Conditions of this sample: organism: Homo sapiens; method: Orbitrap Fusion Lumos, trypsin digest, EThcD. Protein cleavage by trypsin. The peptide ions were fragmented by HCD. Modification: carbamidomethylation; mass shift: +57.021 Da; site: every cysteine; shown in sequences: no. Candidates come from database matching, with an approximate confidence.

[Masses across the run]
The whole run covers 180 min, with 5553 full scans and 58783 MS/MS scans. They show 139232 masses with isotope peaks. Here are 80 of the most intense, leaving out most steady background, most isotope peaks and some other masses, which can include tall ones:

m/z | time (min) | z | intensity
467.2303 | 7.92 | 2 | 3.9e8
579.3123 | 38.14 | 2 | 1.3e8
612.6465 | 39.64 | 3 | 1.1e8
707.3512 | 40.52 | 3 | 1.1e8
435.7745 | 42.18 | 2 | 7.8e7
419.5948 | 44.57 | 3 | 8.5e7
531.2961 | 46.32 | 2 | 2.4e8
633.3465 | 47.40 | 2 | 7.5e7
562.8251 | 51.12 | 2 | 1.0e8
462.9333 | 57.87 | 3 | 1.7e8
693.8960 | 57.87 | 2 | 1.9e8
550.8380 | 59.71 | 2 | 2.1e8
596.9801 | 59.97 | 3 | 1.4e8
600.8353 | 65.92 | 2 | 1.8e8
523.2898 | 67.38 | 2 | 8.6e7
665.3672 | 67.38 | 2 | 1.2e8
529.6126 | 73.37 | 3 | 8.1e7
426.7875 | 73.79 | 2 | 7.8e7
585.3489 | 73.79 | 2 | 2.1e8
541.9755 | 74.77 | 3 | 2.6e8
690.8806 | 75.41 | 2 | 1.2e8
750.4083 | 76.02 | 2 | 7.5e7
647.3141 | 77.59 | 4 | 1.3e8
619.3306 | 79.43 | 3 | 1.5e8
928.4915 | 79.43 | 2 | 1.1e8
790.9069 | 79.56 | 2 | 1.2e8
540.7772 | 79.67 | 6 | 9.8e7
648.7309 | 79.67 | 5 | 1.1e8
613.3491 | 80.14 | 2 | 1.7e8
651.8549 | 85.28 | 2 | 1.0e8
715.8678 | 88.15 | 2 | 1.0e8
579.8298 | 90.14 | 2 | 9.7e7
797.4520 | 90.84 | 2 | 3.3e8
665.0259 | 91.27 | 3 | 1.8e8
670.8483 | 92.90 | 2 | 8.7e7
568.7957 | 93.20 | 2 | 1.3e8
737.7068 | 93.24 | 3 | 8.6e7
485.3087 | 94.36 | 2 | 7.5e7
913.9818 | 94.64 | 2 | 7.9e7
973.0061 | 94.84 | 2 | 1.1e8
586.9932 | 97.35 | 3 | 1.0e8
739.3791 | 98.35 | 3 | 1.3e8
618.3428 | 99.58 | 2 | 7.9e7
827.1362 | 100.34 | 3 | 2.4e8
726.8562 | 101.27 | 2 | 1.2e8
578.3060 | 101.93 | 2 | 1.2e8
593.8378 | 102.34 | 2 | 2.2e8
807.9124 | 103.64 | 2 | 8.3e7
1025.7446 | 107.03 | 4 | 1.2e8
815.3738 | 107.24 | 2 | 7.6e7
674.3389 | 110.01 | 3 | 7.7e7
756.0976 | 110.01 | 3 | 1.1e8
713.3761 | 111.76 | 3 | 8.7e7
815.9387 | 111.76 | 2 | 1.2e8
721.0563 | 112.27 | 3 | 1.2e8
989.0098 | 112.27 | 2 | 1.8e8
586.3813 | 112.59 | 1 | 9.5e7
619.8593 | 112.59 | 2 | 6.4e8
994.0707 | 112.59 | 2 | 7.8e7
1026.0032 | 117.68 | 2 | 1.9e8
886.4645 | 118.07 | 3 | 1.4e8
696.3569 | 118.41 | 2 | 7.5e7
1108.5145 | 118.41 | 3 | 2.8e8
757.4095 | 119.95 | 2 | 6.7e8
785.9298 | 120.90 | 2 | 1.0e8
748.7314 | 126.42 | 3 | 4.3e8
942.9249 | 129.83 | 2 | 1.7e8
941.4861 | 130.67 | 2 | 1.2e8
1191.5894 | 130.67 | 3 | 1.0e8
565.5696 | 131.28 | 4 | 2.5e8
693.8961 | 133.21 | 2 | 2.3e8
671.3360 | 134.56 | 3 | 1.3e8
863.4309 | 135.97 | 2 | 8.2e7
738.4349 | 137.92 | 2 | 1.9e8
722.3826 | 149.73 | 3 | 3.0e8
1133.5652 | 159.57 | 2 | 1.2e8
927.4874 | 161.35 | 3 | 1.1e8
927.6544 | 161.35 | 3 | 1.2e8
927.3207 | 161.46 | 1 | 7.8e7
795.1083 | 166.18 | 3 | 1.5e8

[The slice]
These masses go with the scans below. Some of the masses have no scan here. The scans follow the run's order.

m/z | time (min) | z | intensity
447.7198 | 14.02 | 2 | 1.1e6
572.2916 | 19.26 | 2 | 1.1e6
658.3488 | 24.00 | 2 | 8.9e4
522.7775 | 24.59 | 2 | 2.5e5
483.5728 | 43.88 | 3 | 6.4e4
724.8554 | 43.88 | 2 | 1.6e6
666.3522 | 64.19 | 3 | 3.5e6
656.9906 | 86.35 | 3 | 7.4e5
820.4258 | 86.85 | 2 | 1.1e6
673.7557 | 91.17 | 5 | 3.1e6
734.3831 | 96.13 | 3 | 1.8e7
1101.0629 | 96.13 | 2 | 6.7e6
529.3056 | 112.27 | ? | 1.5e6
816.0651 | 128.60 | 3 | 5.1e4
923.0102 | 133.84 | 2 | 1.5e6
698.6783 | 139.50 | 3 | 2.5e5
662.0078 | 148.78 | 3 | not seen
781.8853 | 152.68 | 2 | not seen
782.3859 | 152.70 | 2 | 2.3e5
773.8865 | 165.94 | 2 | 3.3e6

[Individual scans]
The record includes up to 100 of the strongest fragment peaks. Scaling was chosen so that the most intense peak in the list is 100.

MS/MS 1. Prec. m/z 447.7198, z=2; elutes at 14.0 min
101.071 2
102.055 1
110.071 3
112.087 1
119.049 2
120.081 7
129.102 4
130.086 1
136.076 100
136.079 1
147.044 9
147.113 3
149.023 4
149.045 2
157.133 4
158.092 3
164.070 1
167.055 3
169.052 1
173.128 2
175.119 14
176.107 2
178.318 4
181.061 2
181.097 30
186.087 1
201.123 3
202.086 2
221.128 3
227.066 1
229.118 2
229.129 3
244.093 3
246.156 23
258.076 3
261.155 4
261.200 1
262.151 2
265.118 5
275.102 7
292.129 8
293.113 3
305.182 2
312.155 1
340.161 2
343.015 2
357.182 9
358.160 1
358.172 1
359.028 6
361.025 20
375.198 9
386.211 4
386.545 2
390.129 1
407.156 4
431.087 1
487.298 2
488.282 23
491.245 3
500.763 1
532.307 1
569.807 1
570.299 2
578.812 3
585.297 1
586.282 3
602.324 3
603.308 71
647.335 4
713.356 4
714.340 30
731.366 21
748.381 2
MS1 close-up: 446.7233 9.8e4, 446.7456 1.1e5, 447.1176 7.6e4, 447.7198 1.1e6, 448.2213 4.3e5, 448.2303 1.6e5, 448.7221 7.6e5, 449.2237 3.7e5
Annotated peaks: 175.119 (y1 +R); 246.156 (y2 +A); 375.198 (y3 +E); 488.282 (y4 +I); 603.308 (y5 +D); 731.366 (y6 +Q); 292.129 (b2 +YQ); 407.156 (b3 +D); 158.092 (y1-NH3); 229.129 (y2-NH3); 358.172 (y3-NH3); 585.297 (y5-H2O); 586.282 (y5-NH3); 713.356 (y6-H2O); 714.340 (y6-NH3); 275.102 (b2-NH3); 390.129 (b3-NH3); 201.123 (internal DI-CO); 229.118 (internal DI); 244.093 (internal QD); 358.160 (internal DIE); 101.071 (immonium Q); 102.055 (immonium E); 112.087 (immonium R-NH3); 136.076 (immonium Y)
Putative peptide: YQDIEAR (0.99)

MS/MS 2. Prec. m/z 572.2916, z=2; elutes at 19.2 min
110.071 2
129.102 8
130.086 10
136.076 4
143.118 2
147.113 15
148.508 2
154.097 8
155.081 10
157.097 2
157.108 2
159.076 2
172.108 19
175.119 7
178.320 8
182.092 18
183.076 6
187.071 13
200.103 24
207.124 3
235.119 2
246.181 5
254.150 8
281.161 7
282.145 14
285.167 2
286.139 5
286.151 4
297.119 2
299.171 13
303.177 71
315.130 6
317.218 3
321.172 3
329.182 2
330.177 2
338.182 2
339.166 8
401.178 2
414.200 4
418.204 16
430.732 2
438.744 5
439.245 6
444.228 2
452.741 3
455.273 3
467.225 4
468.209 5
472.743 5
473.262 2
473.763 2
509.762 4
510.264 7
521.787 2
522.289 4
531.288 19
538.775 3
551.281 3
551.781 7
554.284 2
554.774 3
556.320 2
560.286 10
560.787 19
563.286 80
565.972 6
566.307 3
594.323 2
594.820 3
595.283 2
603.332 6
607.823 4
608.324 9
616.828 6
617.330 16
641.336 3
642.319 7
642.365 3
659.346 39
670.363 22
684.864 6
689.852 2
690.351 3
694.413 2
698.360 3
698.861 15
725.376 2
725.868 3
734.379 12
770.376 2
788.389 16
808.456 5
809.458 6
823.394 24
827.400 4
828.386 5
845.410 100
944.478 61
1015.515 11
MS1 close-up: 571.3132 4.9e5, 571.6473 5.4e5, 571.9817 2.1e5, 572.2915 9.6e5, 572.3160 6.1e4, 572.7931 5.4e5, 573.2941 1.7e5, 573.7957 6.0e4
Annotated peaks: 175.119 (y1 +R); 303.177 (y2 +Q); 418.204 (y3 +D); 531.288 (y4 +L); 659.346 (y5 +Q); 330.177 (y5 2+); 788.389 (y6 +E); 845.410 (y7 +G); 944.478 (y8 +V); 472.743 (y8 2+); 1015.515 (y9 +A); 200.103 (b2 +QA); 299.171 (b3 +V); 157.108 (y1-H2O); 286.151 (y2-NH3); 401.178 (y3-NH3); 641.336 (y5-H2O); 642.319 (y5-NH3); 321.172 (y5-H2O 2+); 770.376 (y6-H2O); 827.400 (y7-H2O); 828.386 (y7-NH3); 414.200 (y7-H2O 2+); 182.092 (b2-H2O); 183.076 (b2-NH3); 281.161 (b3-H2O); 282.145 (b3-NH3); 338.182 (b4-H2O); 339.166 (b4-NH3); 467.225 (b5-H2O); 468.209 (b5-NH3); 595.283 (b6-H2O); 823.394 (b8-H2O); 172.108 (a2); 563.286 (precursor-H2O 2+); 129.102 (internal VG-CO); 157.097 (internal VG); 159.076 (internal GE-CO); 187.071 (internal GE); 286.139 (internal VGE); 297.119 (internal GEQ-H2O); 315.130 (internal GEQ)
Putative peptide: QAVGEQLDQR (0.99)
Another precursor seems to contribute: RQAVTNPHNTLYAVK/3 at m/z 571.31, with 147.113 (y1); 246.181 (y2); 285.167 (b2); 317.218 (y3); 455.273 (b4); 556.320 (b5); 670.363 (b6); 694.413 (y6); 808.456 (y7)

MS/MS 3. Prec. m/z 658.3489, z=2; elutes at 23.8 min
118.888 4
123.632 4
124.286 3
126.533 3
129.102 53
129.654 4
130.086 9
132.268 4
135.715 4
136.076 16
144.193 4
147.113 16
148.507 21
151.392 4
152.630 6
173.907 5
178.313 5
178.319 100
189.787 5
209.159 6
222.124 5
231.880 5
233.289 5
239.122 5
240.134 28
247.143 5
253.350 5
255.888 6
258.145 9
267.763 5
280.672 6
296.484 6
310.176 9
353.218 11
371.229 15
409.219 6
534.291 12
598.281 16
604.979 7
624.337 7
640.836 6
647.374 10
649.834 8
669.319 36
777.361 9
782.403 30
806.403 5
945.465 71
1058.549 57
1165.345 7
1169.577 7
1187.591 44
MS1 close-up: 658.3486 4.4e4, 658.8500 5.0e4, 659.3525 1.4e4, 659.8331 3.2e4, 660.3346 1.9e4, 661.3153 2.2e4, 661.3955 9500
Annotated peaks: 147.113 (y1 +K); 310.176 (y2 +Y); 598.281 (y5 +SNS); 669.319 (y6 +A); 782.403 (y7 +I); 945.465 (y8 +Y); 1058.549 (y9 +I); 1187.591 (y10 +E); 258.145 (b2 +KE); 371.229 (b3 +I); 534.291 (b4 +Y); 647.374 (b5 +I); 1169.577 (b10); 129.102 (y1-H2O); 130.086 (y1-NH3); 240.134 (b2-H2O); 353.218 (b3-H2O); 649.834 (precursor-NH3 2+); 136.076 (immonium Y)
Putative peptide: KEIYIASNSYK (0.50) or KELYIASNSYK (0.50)

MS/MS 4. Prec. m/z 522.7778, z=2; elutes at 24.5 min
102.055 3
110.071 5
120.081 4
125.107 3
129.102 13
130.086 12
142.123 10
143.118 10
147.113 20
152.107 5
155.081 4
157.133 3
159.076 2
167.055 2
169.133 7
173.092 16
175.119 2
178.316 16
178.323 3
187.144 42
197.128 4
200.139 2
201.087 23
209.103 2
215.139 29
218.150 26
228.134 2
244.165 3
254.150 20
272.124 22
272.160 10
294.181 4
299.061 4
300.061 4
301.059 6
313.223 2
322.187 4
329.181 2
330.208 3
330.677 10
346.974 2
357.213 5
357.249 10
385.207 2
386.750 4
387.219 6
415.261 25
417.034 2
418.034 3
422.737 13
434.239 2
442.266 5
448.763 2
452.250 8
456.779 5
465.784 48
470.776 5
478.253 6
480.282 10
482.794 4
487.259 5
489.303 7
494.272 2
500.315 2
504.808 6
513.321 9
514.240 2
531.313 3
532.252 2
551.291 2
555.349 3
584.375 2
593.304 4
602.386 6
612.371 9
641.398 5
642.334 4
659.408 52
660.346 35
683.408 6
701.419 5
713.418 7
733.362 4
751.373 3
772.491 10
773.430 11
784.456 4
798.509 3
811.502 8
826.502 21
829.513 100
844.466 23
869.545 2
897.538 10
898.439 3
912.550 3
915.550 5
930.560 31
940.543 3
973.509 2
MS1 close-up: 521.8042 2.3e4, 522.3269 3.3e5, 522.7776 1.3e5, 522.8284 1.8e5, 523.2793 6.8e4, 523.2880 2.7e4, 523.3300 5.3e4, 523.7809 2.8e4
Annotated peaks: 147.113 (y1 +K); 294.181 (y2 +F); 452.250 (y4 +GT); 660.346 (y6 +HA); 330.677 (y6 2+); 773.430 (y7 +I); 387.219 (y7 2+); 844.466 (y8 +A); 422.737 (y8 2+); 973.509 (y9 +E); 487.259 (y9 2+); 201.087 (b2 +AE); 272.124 (b3 +A); 385.207 (b4 +I); 593.304 (b6 +HA); 751.373 (b8 +GT); 898.439 (b9 +F); 129.102 (y1-H2O); 130.086 (y1-NH3); 434.239 (y4-H2O); 642.334 (y6-H2O); 478.253 (y9-H2O 2+); 733.362 (b8-H2O); 173.092 (a2); 357.213 (a4); 322.187 (internal AIH); 102.055 (immonium E); 110.071 (immonium H); 120.081 (immonium F)
Putative peptide: AEAIHAGTFK (0.99)

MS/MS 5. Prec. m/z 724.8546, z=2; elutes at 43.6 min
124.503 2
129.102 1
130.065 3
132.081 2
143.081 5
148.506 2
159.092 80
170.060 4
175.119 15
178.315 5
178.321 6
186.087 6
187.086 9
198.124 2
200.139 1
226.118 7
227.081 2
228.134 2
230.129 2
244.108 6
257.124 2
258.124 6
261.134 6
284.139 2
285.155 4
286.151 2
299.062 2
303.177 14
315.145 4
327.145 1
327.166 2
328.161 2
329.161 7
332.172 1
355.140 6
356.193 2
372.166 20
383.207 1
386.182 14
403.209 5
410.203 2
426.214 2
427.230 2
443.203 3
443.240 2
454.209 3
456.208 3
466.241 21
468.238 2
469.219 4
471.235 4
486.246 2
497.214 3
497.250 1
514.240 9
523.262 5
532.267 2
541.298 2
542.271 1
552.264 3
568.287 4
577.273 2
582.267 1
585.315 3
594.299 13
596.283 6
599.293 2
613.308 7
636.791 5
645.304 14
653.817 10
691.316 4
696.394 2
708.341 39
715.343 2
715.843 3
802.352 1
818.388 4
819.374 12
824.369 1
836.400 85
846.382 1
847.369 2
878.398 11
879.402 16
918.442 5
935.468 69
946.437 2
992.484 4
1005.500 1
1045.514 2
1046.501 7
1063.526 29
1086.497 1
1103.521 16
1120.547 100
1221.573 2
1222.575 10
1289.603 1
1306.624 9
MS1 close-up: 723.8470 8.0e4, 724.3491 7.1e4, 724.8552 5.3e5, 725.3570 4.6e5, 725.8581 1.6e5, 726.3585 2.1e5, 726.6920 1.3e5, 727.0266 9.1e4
Annotated peaks: 175.119 (y1 +R); 303.177 (y2 +Q); 466.241 (y3 +Y); 594.299 (y4 +Q); 708.341 (y5 +N); 836.400 (y6 +Q); 935.468 (y7 +V); 468.238 (y7 2+); 1063.526 (y8 +Q); 532.267 (y8 2+); 1120.547 (y9 +G); 1306.624 (y10 +W); 653.817 (y10 2+); 143.081 (b2 +AA); 329.161 (b3 +W); 386.182 (b4 +G); 514.240 (b5 +Q); 613.308 (b6 +V); 286.151 (y2-NH3); 577.273 (y4-NH3); 691.316 (y5-NH3); 819.374 (y6-NH3); 918.442 (y7-NH3); 1046.501 (y8-NH3); 1103.521 (y9-NH3); 552.264 (y9-NH3 2+); 1289.603 (y10-NH3); 645.304 (y10-NH3 2+); 497.214 (b5-NH3); 596.283 (b6-NH3); 486.246 (a5); 585.315 (a6); 715.843 (precursor-H2O 2+); 186.087 (internal GQ); 200.139 (internal QV-CO); 228.134 (internal QV); 230.129 (internal AW-CO); 244.108 (internal WG); 258.124 (internal AW); 285.155 (internal GQV); 315.145 (internal AWG); 356.193 (internal QVQ); 372.166 (internal WGQ); 443.203 (internal AWGQ); 471.235 (internal WGQV); 159.092 (immonium W)
Putative peptide: AAWGQVQNQYQR (0.99)

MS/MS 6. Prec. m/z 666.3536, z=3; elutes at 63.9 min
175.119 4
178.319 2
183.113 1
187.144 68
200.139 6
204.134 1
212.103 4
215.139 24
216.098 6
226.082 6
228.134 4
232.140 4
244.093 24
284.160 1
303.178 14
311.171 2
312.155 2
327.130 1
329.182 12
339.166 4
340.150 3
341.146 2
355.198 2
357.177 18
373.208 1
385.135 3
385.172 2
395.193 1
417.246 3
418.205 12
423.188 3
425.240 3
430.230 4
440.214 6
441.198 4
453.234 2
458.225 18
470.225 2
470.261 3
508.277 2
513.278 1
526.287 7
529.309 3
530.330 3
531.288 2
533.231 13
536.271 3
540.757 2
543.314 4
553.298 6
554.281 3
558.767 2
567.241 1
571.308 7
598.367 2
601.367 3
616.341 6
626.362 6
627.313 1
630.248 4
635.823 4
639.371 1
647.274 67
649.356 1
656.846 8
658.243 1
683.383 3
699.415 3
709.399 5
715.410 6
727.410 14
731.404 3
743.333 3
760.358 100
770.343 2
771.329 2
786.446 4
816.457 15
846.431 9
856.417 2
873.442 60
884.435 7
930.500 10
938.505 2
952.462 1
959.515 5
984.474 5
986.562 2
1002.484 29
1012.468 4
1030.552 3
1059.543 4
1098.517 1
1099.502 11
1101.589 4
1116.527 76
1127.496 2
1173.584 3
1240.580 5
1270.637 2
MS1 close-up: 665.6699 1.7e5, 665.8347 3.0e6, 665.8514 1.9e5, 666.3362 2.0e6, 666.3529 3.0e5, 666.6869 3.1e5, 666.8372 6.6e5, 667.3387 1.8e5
Annotated peaks: 175.119 (y1 +R); 417.246 (y3 +LE); 530.330 (y4 +I); 601.367 (y5 +A); 715.410 (y6 +N); 786.446 (y7 +A); 930.500 (y9 +GS); 1059.543 (y10 +E); 1173.584 (y11 +N); 1270.637 (y12 +P); 635.823 (y12 2+); 513.278 (b5); 626.362 (b6 +I); 727.410 (b7 +T); 938.505 (b9 +PN); 627.313 (y12-NH3 2+); 709.399 (b7-H2O); 598.367 (a6); 699.415 (a7)
Putative peptide: LRDAGITPNEGSANAILER (0.90)
Another precursor seems to contribute: TLNELLNDDAGR/2 at m/z 665.83, with 215.139 (b2); 232.140 (y2); 303.178 (y3); 329.182 (b3); 418.205 (y4); 458.225 (b4); 533.231 (y5); 571.308 (b5); 647.274 (y6); 760.358 (y7); 873.442 (y8); 1002.484 (y9); 1116.527 (y10)

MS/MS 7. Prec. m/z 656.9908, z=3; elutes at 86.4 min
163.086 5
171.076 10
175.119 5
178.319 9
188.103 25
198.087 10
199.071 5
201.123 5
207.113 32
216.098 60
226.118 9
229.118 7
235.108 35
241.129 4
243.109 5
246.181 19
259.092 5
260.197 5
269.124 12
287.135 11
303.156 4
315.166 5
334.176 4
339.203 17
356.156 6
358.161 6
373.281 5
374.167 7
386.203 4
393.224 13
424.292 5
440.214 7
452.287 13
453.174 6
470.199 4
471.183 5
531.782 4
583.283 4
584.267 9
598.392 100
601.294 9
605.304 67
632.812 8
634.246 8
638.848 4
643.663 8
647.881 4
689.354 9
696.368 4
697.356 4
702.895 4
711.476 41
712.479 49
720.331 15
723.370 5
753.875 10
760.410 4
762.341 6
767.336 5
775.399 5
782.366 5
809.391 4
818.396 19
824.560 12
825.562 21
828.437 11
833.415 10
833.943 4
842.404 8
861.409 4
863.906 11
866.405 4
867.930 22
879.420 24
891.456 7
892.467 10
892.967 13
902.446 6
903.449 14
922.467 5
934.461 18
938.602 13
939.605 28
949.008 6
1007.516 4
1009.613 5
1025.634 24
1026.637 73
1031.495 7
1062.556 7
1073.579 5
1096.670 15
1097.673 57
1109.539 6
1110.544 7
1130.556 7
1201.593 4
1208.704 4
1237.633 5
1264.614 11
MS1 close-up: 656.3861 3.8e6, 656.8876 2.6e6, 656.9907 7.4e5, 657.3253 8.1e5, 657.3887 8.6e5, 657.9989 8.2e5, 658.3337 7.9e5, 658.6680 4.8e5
Annotated peaks: 175.119 (y1 +R); 393.224 (y3 +FA); 605.304 (y5 +PD); 303.156 (y5 2+); 720.331 (y6 +D); 833.415 (y7 +L); 934.461 (y8 +T); 1062.556 (y9 +K); 531.782 (y9 2+); 1264.614 (y11 +SD); 632.812 (y11 2+); 689.354 (y12 2+ +I); 753.875 (y13 2+ +E); 818.396 (y14 2+ +E); 867.930 (y15 2+ +V); 903.449 (y16 2+ +A); 235.108 (b2 +YA); 334.176 (b3 +V); 809.391 (y14-H2O 2+); 207.113 (a2); 358.161 (internal VEE)
Putative peptide: YAVEEISDKTLDPDFAR (0.50) or YAVEEISDKTIDPDFAR (0.50)

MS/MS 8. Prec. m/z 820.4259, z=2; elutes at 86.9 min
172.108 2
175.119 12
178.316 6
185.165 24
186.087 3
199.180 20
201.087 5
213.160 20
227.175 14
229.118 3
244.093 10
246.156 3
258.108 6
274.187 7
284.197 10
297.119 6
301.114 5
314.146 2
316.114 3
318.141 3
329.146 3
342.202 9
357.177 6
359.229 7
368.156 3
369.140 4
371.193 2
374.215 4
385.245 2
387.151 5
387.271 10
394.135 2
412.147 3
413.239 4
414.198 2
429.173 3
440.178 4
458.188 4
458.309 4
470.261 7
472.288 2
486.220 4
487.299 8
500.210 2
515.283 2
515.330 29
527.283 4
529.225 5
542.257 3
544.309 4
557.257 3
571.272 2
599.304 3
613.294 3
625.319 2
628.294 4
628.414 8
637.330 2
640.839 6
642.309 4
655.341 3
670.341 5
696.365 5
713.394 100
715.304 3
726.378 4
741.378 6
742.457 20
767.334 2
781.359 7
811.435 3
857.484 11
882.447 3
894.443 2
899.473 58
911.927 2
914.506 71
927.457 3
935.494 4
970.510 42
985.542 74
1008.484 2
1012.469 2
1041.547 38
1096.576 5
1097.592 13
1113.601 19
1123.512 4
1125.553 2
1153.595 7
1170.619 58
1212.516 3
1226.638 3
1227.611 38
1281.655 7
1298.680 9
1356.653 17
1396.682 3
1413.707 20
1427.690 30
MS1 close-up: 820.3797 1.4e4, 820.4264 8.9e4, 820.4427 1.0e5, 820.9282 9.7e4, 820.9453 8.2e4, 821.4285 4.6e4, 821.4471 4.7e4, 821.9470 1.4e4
Annotated peaks: 175.119 (y1 +R); 246.156 (y2 +A); 374.215 (y3 +Q); 487.299 (y4 +L); 713.394 (y6 +PE); 899.473 (y7 +W); 970.510 (y8 +A); 1041.547 (y9 +A); 1227.611 (y11 +GE); 1356.653 (y12 +E); 1427.690 (y13 +A); 213.160 (b2 +VI); 284.197 (b3 +A); 413.239 (b4 +E); 470.261 (b5 +G); 599.304 (b6 +E); 670.341 (b7 +A); 741.378 (b8 +A); 927.457 (b9 +W); 696.365 (y6-NH3); 882.447 (y7-NH3); 185.165 (a2); 385.245 (a4); 201.087 (internal AE); 258.108 (internal AEG); 316.114 (internal EGE); 329.146 (internal GEAA); 371.193 (internal ELQ); 387.151 (internal AEGE)
Putative peptide: VIAEGEAAWPELQAR (0.99)

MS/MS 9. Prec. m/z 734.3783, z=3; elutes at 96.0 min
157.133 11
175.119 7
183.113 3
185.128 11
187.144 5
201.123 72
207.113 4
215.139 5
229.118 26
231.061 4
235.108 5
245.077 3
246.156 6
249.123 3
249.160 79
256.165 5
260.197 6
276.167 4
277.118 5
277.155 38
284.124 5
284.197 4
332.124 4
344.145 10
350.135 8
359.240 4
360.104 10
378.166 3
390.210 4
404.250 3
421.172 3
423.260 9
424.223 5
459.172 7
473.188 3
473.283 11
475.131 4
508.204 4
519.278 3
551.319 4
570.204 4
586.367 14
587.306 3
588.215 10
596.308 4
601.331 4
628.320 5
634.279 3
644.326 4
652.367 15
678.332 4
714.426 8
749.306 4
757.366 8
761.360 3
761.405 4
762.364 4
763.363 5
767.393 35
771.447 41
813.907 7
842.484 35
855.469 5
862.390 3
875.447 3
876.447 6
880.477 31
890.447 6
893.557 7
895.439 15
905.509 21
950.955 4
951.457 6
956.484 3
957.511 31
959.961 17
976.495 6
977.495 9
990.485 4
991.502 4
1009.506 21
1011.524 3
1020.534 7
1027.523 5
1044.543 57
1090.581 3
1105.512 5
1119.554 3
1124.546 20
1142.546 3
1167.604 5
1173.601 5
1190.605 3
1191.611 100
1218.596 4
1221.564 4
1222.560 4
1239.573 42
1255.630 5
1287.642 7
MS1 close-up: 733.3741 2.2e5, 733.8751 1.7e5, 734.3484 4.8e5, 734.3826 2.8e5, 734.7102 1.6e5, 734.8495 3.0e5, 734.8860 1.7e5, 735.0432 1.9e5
Annotated peaks: 404.250 (y4); 519.278 (y5 +D); 761.405 (y7 +EI); 890.447 (y8 +E); 1119.554 (y10 +TQ); 1287.642 (y12 +PA); 644.326 (y12 2+); 256.165 (b3 +GVV)
Putative peptide: GVVVDTTLEPATQEEIDGTVK (0.90)

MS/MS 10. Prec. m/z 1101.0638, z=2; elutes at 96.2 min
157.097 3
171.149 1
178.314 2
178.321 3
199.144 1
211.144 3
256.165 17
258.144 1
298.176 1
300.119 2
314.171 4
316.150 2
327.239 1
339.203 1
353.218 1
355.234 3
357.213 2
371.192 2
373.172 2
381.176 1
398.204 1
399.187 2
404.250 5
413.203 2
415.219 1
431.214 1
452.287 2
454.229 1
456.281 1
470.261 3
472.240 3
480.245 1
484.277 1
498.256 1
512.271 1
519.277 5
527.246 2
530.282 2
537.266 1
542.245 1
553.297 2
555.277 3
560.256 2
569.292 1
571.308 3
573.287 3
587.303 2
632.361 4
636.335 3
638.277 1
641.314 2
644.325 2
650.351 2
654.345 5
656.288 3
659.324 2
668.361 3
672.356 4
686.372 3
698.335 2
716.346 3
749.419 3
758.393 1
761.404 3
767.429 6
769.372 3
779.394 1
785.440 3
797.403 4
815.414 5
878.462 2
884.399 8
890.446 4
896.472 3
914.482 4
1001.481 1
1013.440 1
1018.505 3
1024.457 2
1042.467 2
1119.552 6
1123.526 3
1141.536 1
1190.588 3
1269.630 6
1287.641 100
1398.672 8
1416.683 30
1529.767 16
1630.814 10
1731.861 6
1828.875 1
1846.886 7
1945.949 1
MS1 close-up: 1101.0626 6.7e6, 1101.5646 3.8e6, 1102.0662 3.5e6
Same neutral mass as scan 9, at another charge and at about the same time. Shared peaks include scan 9's b3, y4, y5, y7, y8, y10, y12 and y12 2+.
Annotated peaks: 404.250 (y4); 519.277 (y5 +D); 632.361 (y6 +I); 761.404 (y7 +E); 890.446 (y8 +E); 1018.505 (y9 +Q); 1119.552 (y10 +T); 1190.588 (y11 +A); 1287.641 (y12 +P); 644.325 (y12 2+); 1416.683 (y13 +E); 1529.767 (y14 +L); 1630.814 (y15 +T); 1731.861 (y16 +T); 1846.886 (y17 +D); 1945.949 (y18 +V); 157.097 (b2 +GV); 256.165 (b3 +V); 355.234 (b4 +V); 470.261 (b5 +D); 571.308 (b6 +T); 672.356 (b7 +T); 785.440 (b8 +L); 914.482 (b9 +E); 1001.481 (y9-NH3); 1269.630 (y12-H2O); 1398.672 (y13-H2O); 1828.875 (y17-H2O); 553.297 (b6-H2O); 654.345 (b7-H2O); 767.429 (b8-H2O); 896.472 (b9-H2O); 327.239 (a4); 171.149 (internal VV-CO); 199.144 (internal VV); 258.144 (internal GTV); 314.171 (internal VVD); 316.150 (internal VDT); 373.172 (internal DGTV); 398.204 (internal PATQ); 399.187 (internal EPAT); 415.219 (internal VVDT); 431.214 (internal DTTL); 527.246 (internal PATQE); 656.288 (internal PATQEE)
Putative peptide: GVVVDTTLEPATQEEIDGTVK (0.99)

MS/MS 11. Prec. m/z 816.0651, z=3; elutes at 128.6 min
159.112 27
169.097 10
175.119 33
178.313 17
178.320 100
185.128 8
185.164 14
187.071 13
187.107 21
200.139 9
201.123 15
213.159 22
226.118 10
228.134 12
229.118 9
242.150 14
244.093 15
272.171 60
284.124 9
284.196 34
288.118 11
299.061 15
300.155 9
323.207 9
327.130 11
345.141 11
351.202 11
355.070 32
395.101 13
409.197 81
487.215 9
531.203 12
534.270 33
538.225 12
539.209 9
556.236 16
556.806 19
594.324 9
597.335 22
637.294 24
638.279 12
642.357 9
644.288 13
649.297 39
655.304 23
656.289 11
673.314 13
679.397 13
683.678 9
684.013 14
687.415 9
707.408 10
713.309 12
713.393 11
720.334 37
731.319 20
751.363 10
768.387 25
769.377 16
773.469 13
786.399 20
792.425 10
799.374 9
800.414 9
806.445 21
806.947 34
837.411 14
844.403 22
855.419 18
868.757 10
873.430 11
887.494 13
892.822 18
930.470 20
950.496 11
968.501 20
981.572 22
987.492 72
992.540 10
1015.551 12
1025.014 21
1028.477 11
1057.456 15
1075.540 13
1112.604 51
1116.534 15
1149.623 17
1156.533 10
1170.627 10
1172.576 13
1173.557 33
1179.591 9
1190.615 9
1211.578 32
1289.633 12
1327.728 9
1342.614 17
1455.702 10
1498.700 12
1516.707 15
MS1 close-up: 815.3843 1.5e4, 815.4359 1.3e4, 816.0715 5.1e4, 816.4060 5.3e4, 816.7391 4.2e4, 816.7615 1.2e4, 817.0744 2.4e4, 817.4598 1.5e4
Annotated peaks: 175.119 (y1 +R); 534.270 (y4 +MVE); 649.297 (y5 +D); 720.334 (y6 +A); 409.197 (y7 2+ +P); 930.470 (y8 +I); 987.492 (y9 +G); 1116.534 (y10 +E); 1173.557 (y11 +G); 187.107 (b2 +SV); 673.314 (b7); 786.399 (b8 +I); 873.430 (b9 +S); 1172.576 (b12 +IAD); 1516.707 (b16); 799.374 (y7-H2O); 1156.533 (y11-NH3); 169.097 (b2-H2O); 226.118 (b3-H2O); 556.236 (b6-H2O); 655.304 (b7-H2O); 656.289 (b7-NH3); 768.387 (b8-H2O); 769.377 (b8-NH3); 855.419 (b9-H2O); 968.501 (b10-H2O); 1498.700 (b16-H2O); 159.112 (a2); 284.124 (internal PAD); 288.118 (internal ADT); 300.155 (internal IAD)
Putative peptide: SVGDNTVISIADTGEGIPADMVER (0.99)
Another precursor seems to contribute: ENTTYVTNAIDIPQAEALQLSR/3 at m/z 816.42, with 244.093 (b2); 345.141 (b3); 687.415 (y6); 887.494 (y8); 1015.551 (y9); 1112.604 (y10)

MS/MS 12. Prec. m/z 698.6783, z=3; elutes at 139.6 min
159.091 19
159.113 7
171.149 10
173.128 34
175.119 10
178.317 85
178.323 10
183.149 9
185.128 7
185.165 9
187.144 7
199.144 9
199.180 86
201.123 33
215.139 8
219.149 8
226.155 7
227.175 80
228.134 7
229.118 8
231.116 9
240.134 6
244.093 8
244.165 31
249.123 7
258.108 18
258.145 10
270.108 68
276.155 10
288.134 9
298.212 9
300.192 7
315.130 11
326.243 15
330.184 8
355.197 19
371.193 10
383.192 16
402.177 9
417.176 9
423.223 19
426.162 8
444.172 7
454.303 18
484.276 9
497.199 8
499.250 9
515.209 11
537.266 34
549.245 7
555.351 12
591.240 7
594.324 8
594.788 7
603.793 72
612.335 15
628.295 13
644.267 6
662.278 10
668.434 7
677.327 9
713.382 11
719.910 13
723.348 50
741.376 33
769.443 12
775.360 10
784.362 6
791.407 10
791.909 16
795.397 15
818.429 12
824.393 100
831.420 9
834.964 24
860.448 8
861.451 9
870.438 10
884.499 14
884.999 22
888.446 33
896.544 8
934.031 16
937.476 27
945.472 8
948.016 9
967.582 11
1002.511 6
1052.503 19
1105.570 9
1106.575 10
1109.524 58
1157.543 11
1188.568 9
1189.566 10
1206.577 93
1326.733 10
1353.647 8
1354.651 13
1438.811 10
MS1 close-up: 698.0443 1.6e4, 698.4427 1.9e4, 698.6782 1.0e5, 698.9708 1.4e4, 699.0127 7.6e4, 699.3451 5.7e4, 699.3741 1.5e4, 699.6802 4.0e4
Annotated peaks: 276.155 (y2 +EK); 423.223 (y3 +F); 537.266 (y4 +N); 723.348 (y5 +W); 824.393 (y6 +T); 937.476 (y7 +I); 1052.503 (y8 +D); 1109.524 (y9 +G); 1206.577 (y10 +P); 603.793 (y10 2+); 1353.647 (y11 +F); 677.327 (y11 2+); 227.175 (b2 +LL); 298.212 (b3 +A); 484.276 (b5 +GE); 612.335 (b7 +GA); 741.376 (b8 +E); 888.446 (b9 +F); 1157.543 (b12 +PGD); 258.145 (y2-H2O); 1188.568 (y10-H2O); 594.788 (y10-H2O 2+); 594.324 (b7-H2O); 870.438 (b9-H2O); 199.180 (a2); 713.382 (a8); 860.448 (a9); 185.128 (internal LA); 187.144 (internal IT-CO); 201.123 (internal DI-CO); 215.139 (internal IT); 229.118 (internal DI); 244.093 (internal GEG); 258.108 (internal AGE); 270.108 (internal PGD); 288.134 (internal TW); 315.130 (internal AGEG); 371.193 (internal LAGE); 383.192 (internal PGDI); 402.177 (internal TWN); 417.176 (internal FPGD); 549.245 (internal TWNF); 159.091 (immonium W); 861.451 (a9 M+1); 1189.566 (y10-H2O M+1); 1354.651 (y11 M+1)
Putative peptide: LLAGEGAEFPGDITWNFEK (0.99)

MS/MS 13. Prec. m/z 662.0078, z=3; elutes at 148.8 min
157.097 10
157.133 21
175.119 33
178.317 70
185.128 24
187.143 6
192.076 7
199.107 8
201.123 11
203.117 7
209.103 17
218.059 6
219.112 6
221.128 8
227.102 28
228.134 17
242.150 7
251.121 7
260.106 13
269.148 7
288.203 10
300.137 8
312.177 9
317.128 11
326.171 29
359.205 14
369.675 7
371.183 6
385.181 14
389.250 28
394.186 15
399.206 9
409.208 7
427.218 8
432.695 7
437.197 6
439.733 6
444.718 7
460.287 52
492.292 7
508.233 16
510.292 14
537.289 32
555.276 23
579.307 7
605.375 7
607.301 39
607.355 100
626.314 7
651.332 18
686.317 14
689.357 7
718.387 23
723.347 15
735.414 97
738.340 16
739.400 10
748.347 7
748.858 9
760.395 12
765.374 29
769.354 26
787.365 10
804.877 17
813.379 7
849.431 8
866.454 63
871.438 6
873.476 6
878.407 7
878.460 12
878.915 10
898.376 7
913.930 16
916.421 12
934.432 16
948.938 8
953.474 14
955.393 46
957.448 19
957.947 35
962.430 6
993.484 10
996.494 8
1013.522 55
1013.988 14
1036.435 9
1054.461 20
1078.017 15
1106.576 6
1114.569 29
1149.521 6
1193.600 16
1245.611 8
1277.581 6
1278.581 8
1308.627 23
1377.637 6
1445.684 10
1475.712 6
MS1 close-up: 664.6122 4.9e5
Annotated peaks: 175.119 (y1 +R); 288.203 (y2 +L); 389.250 (y3 +T); 460.287 (y4 +A); 607.355 (y5 +F); 735.414 (y6 +Q); 866.454 (y7 +M); 1013.522 (y8 +F); 1114.569 (y9 +T); 1245.611 (y10 +M); 185.128 (b2 +LA); 510.292 (b5 +PEV); 739.400 (b7 +TQ); 718.387 (y6-NH3); 359.205 (y6-H2O 2+); 849.431 (y7-NH3); 996.494 (y8-NH3); 953.474 (b9-H2O); 157.133 (a2); 326.171 (internal PEV); 427.218 (internal PEVT); 555.276 (internal PEVTQ); 686.317 (internal PEVTQM)
Putative peptide: LAPEVTQMTFMQFATLR (0.99)

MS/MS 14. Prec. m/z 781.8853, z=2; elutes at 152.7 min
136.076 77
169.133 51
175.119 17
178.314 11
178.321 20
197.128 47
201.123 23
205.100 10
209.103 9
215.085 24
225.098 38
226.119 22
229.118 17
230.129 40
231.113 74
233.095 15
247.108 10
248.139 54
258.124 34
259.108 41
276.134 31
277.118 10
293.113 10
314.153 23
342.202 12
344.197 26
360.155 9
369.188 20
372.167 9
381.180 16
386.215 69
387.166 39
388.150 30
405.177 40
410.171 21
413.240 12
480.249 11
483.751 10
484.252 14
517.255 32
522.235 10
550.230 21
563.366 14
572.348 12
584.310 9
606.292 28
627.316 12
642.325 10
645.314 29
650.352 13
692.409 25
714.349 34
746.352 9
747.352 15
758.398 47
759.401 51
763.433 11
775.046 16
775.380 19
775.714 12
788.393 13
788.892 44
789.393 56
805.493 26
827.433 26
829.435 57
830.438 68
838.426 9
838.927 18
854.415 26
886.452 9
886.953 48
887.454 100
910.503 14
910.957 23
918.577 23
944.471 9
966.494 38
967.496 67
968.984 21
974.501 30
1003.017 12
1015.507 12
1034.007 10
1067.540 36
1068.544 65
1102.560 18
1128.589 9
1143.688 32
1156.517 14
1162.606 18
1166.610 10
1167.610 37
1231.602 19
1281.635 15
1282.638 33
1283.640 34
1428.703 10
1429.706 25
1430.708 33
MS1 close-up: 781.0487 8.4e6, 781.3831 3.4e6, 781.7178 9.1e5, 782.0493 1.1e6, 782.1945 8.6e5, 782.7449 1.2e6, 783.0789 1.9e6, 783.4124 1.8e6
Annotated peaks: 381.180 (y3 +M(ox)SK); 480.249 (y4 +V); 627.316 (y5 +F); 714.349 (y6 +S); 827.433 (y7 +I); 974.501 (y8 +F); 1102.560 (y9 +Q); 1231.602 (y10 +E); 233.095 (b2 +MT); 650.352 (y6-CH4SO); 763.433 (y7-CH4SO); 910.503 (y8-CH4SO); 1167.610 (y10-CH4SO); 215.085 (b2-H2O); 314.153 (b3-H2O); 205.100 (a2)
Putative peptide: MTVEQFISFVM(ox)SK (0.45) or MTVEQFLSFVM(ox)SK (0.45)
Another precursor seems to contribute: QFEYPVFFDVTHALQMPGGR/3 at m/z 780.38, with 175.119 (y1); 276.134 (b2); 386.215 (y4); 405.177 (b3); 517.255 (y5); 645.314 (y6); 758.398 (y7); 829.435 (y8); 966.494 (y9); 1067.540 (y10); 1166.610 (y11); 1281.635 (y12); 1428.703 (y13)

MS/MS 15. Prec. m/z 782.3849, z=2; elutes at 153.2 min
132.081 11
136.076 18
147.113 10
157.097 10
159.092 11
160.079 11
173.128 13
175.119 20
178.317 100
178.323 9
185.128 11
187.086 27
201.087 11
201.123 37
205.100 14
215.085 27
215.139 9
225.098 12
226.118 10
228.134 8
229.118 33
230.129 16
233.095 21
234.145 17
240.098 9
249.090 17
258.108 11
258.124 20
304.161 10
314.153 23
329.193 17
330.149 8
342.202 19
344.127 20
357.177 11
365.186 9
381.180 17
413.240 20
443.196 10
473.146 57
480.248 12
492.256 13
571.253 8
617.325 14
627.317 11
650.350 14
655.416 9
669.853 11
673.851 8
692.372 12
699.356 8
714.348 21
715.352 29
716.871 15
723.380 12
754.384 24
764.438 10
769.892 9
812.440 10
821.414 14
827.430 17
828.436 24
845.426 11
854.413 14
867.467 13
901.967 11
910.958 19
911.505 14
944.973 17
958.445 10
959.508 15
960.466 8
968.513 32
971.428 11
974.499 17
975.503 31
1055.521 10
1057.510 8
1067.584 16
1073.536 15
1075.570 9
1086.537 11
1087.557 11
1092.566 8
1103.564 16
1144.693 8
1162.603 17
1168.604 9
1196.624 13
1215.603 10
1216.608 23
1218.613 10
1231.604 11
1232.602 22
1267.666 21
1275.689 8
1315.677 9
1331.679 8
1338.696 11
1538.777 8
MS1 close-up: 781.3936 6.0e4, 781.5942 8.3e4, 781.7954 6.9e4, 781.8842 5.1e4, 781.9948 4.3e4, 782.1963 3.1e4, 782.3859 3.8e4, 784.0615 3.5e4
Annotated peaks: 147.113 (y1 +K); 234.145 (y2 +S); 381.180 (y3 +M(ox)); 480.248 (y4 +V); 627.317 (y5 +F); 714.348 (y6 +S); 827.430 (y7 +I); 974.499 (y8 +F); 1231.604 (y10 +EQ); 233.095 (b2 +MT); 650.350 (y6-CH4SO); 215.085 (b2-H2O); 314.153 (b3-H2O); 443.196 (b4-H2O); 571.253 (b5-H2O); 205.100 (a2); 715.352 (y6 M+1); 828.436 (y7 M+1); 975.503 (y8 M+1); 1232.602 (y10 M+1)
Putative peptide: MTVEQFISFVM(ox)SK via the M+1 peak (0.50) or MTVEQFLSFVM(ox)SK via the M+1 peak (0.50)

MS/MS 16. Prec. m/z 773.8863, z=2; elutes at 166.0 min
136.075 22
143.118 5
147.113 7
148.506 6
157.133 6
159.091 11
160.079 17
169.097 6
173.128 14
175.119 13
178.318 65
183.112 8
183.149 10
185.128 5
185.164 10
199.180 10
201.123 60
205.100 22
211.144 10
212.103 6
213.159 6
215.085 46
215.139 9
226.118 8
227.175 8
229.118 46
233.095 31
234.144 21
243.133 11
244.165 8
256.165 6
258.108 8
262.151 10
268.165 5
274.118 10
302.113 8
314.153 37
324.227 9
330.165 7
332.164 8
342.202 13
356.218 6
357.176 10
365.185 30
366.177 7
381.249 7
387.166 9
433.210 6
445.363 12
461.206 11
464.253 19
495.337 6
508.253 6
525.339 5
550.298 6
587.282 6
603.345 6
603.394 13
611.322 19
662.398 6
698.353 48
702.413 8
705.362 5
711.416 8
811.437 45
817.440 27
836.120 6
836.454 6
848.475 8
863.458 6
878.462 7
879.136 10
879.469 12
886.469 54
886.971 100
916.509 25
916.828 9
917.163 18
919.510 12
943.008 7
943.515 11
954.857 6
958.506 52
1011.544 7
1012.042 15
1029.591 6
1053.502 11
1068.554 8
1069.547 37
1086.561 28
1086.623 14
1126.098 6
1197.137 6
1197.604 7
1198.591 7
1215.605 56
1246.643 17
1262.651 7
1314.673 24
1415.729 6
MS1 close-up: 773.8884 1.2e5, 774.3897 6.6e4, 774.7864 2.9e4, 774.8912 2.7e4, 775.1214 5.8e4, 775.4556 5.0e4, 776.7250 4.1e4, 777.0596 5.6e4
Annotated peaks: 147.113 (y1 +K); 234.144 (y2 +S); 365.185 (y3 +M); 464.253 (y4 +V); 611.322 (y5 +F); 698.353 (y6 +S); 811.437 (y7 +I); 958.506 (y8 +F); 1086.561 (y9 +Q); 1215.605 (y10 +E); 1314.673 (y11 +V); 1415.729 (y12 +T); 233.095 (b2 +MT); 332.164 (b3 +V); 461.206 (b4 +E); 1068.554 (y9-H2O); 1197.604 (y10-H2O); 1198.591 (y10-NH3); 215.085 (b2-H2O); 314.153 (b3-H2O); 205.100 (a2); 433.210 (a4); 330.165 (internal TVE); 357.176 (internal VEQ)
Putative peptide: MTVEQFISFVMSK (0.50) or MTVEQFLSFVMSK (0.50)

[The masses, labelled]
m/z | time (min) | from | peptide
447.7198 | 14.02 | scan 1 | YQDIEAR
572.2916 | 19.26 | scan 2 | QAVGEQLDQR
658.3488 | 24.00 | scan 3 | KEIYIASNSYK (I or L uncertain)
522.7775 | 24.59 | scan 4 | AEAIHAGTFK
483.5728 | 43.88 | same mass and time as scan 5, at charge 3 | AAWGQVQNQYQR
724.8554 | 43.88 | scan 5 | AAWGQVQNQYQR
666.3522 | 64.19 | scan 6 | LRDAGITPNEGSANAILER
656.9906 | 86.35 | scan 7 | YAVEEISDKTLDPDFAR (I or L uncertain)
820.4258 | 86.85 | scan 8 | VIAEGEAAWPELQAR
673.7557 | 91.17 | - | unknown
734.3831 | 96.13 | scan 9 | GVVVDTTLEPATQEEIDGTVK
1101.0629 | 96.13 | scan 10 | GVVVDTTLEPATQEEIDGTVK
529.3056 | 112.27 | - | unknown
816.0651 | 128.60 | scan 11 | SVGDNTVISIADTGEGIPADMVER
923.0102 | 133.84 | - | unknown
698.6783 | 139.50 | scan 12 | LLAGEGAEFPGDITWNFEK
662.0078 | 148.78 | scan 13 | LAPEVTQMTFMQFATLR
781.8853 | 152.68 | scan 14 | MTVEQFISFVM(ox)SK (I or L uncertain)
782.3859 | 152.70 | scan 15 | MTVEQFISFVM(ox)SK via the M+1 peak (I or L uncertain)
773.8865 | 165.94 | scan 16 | MTVEQFISFVMSK (I or L uncertain)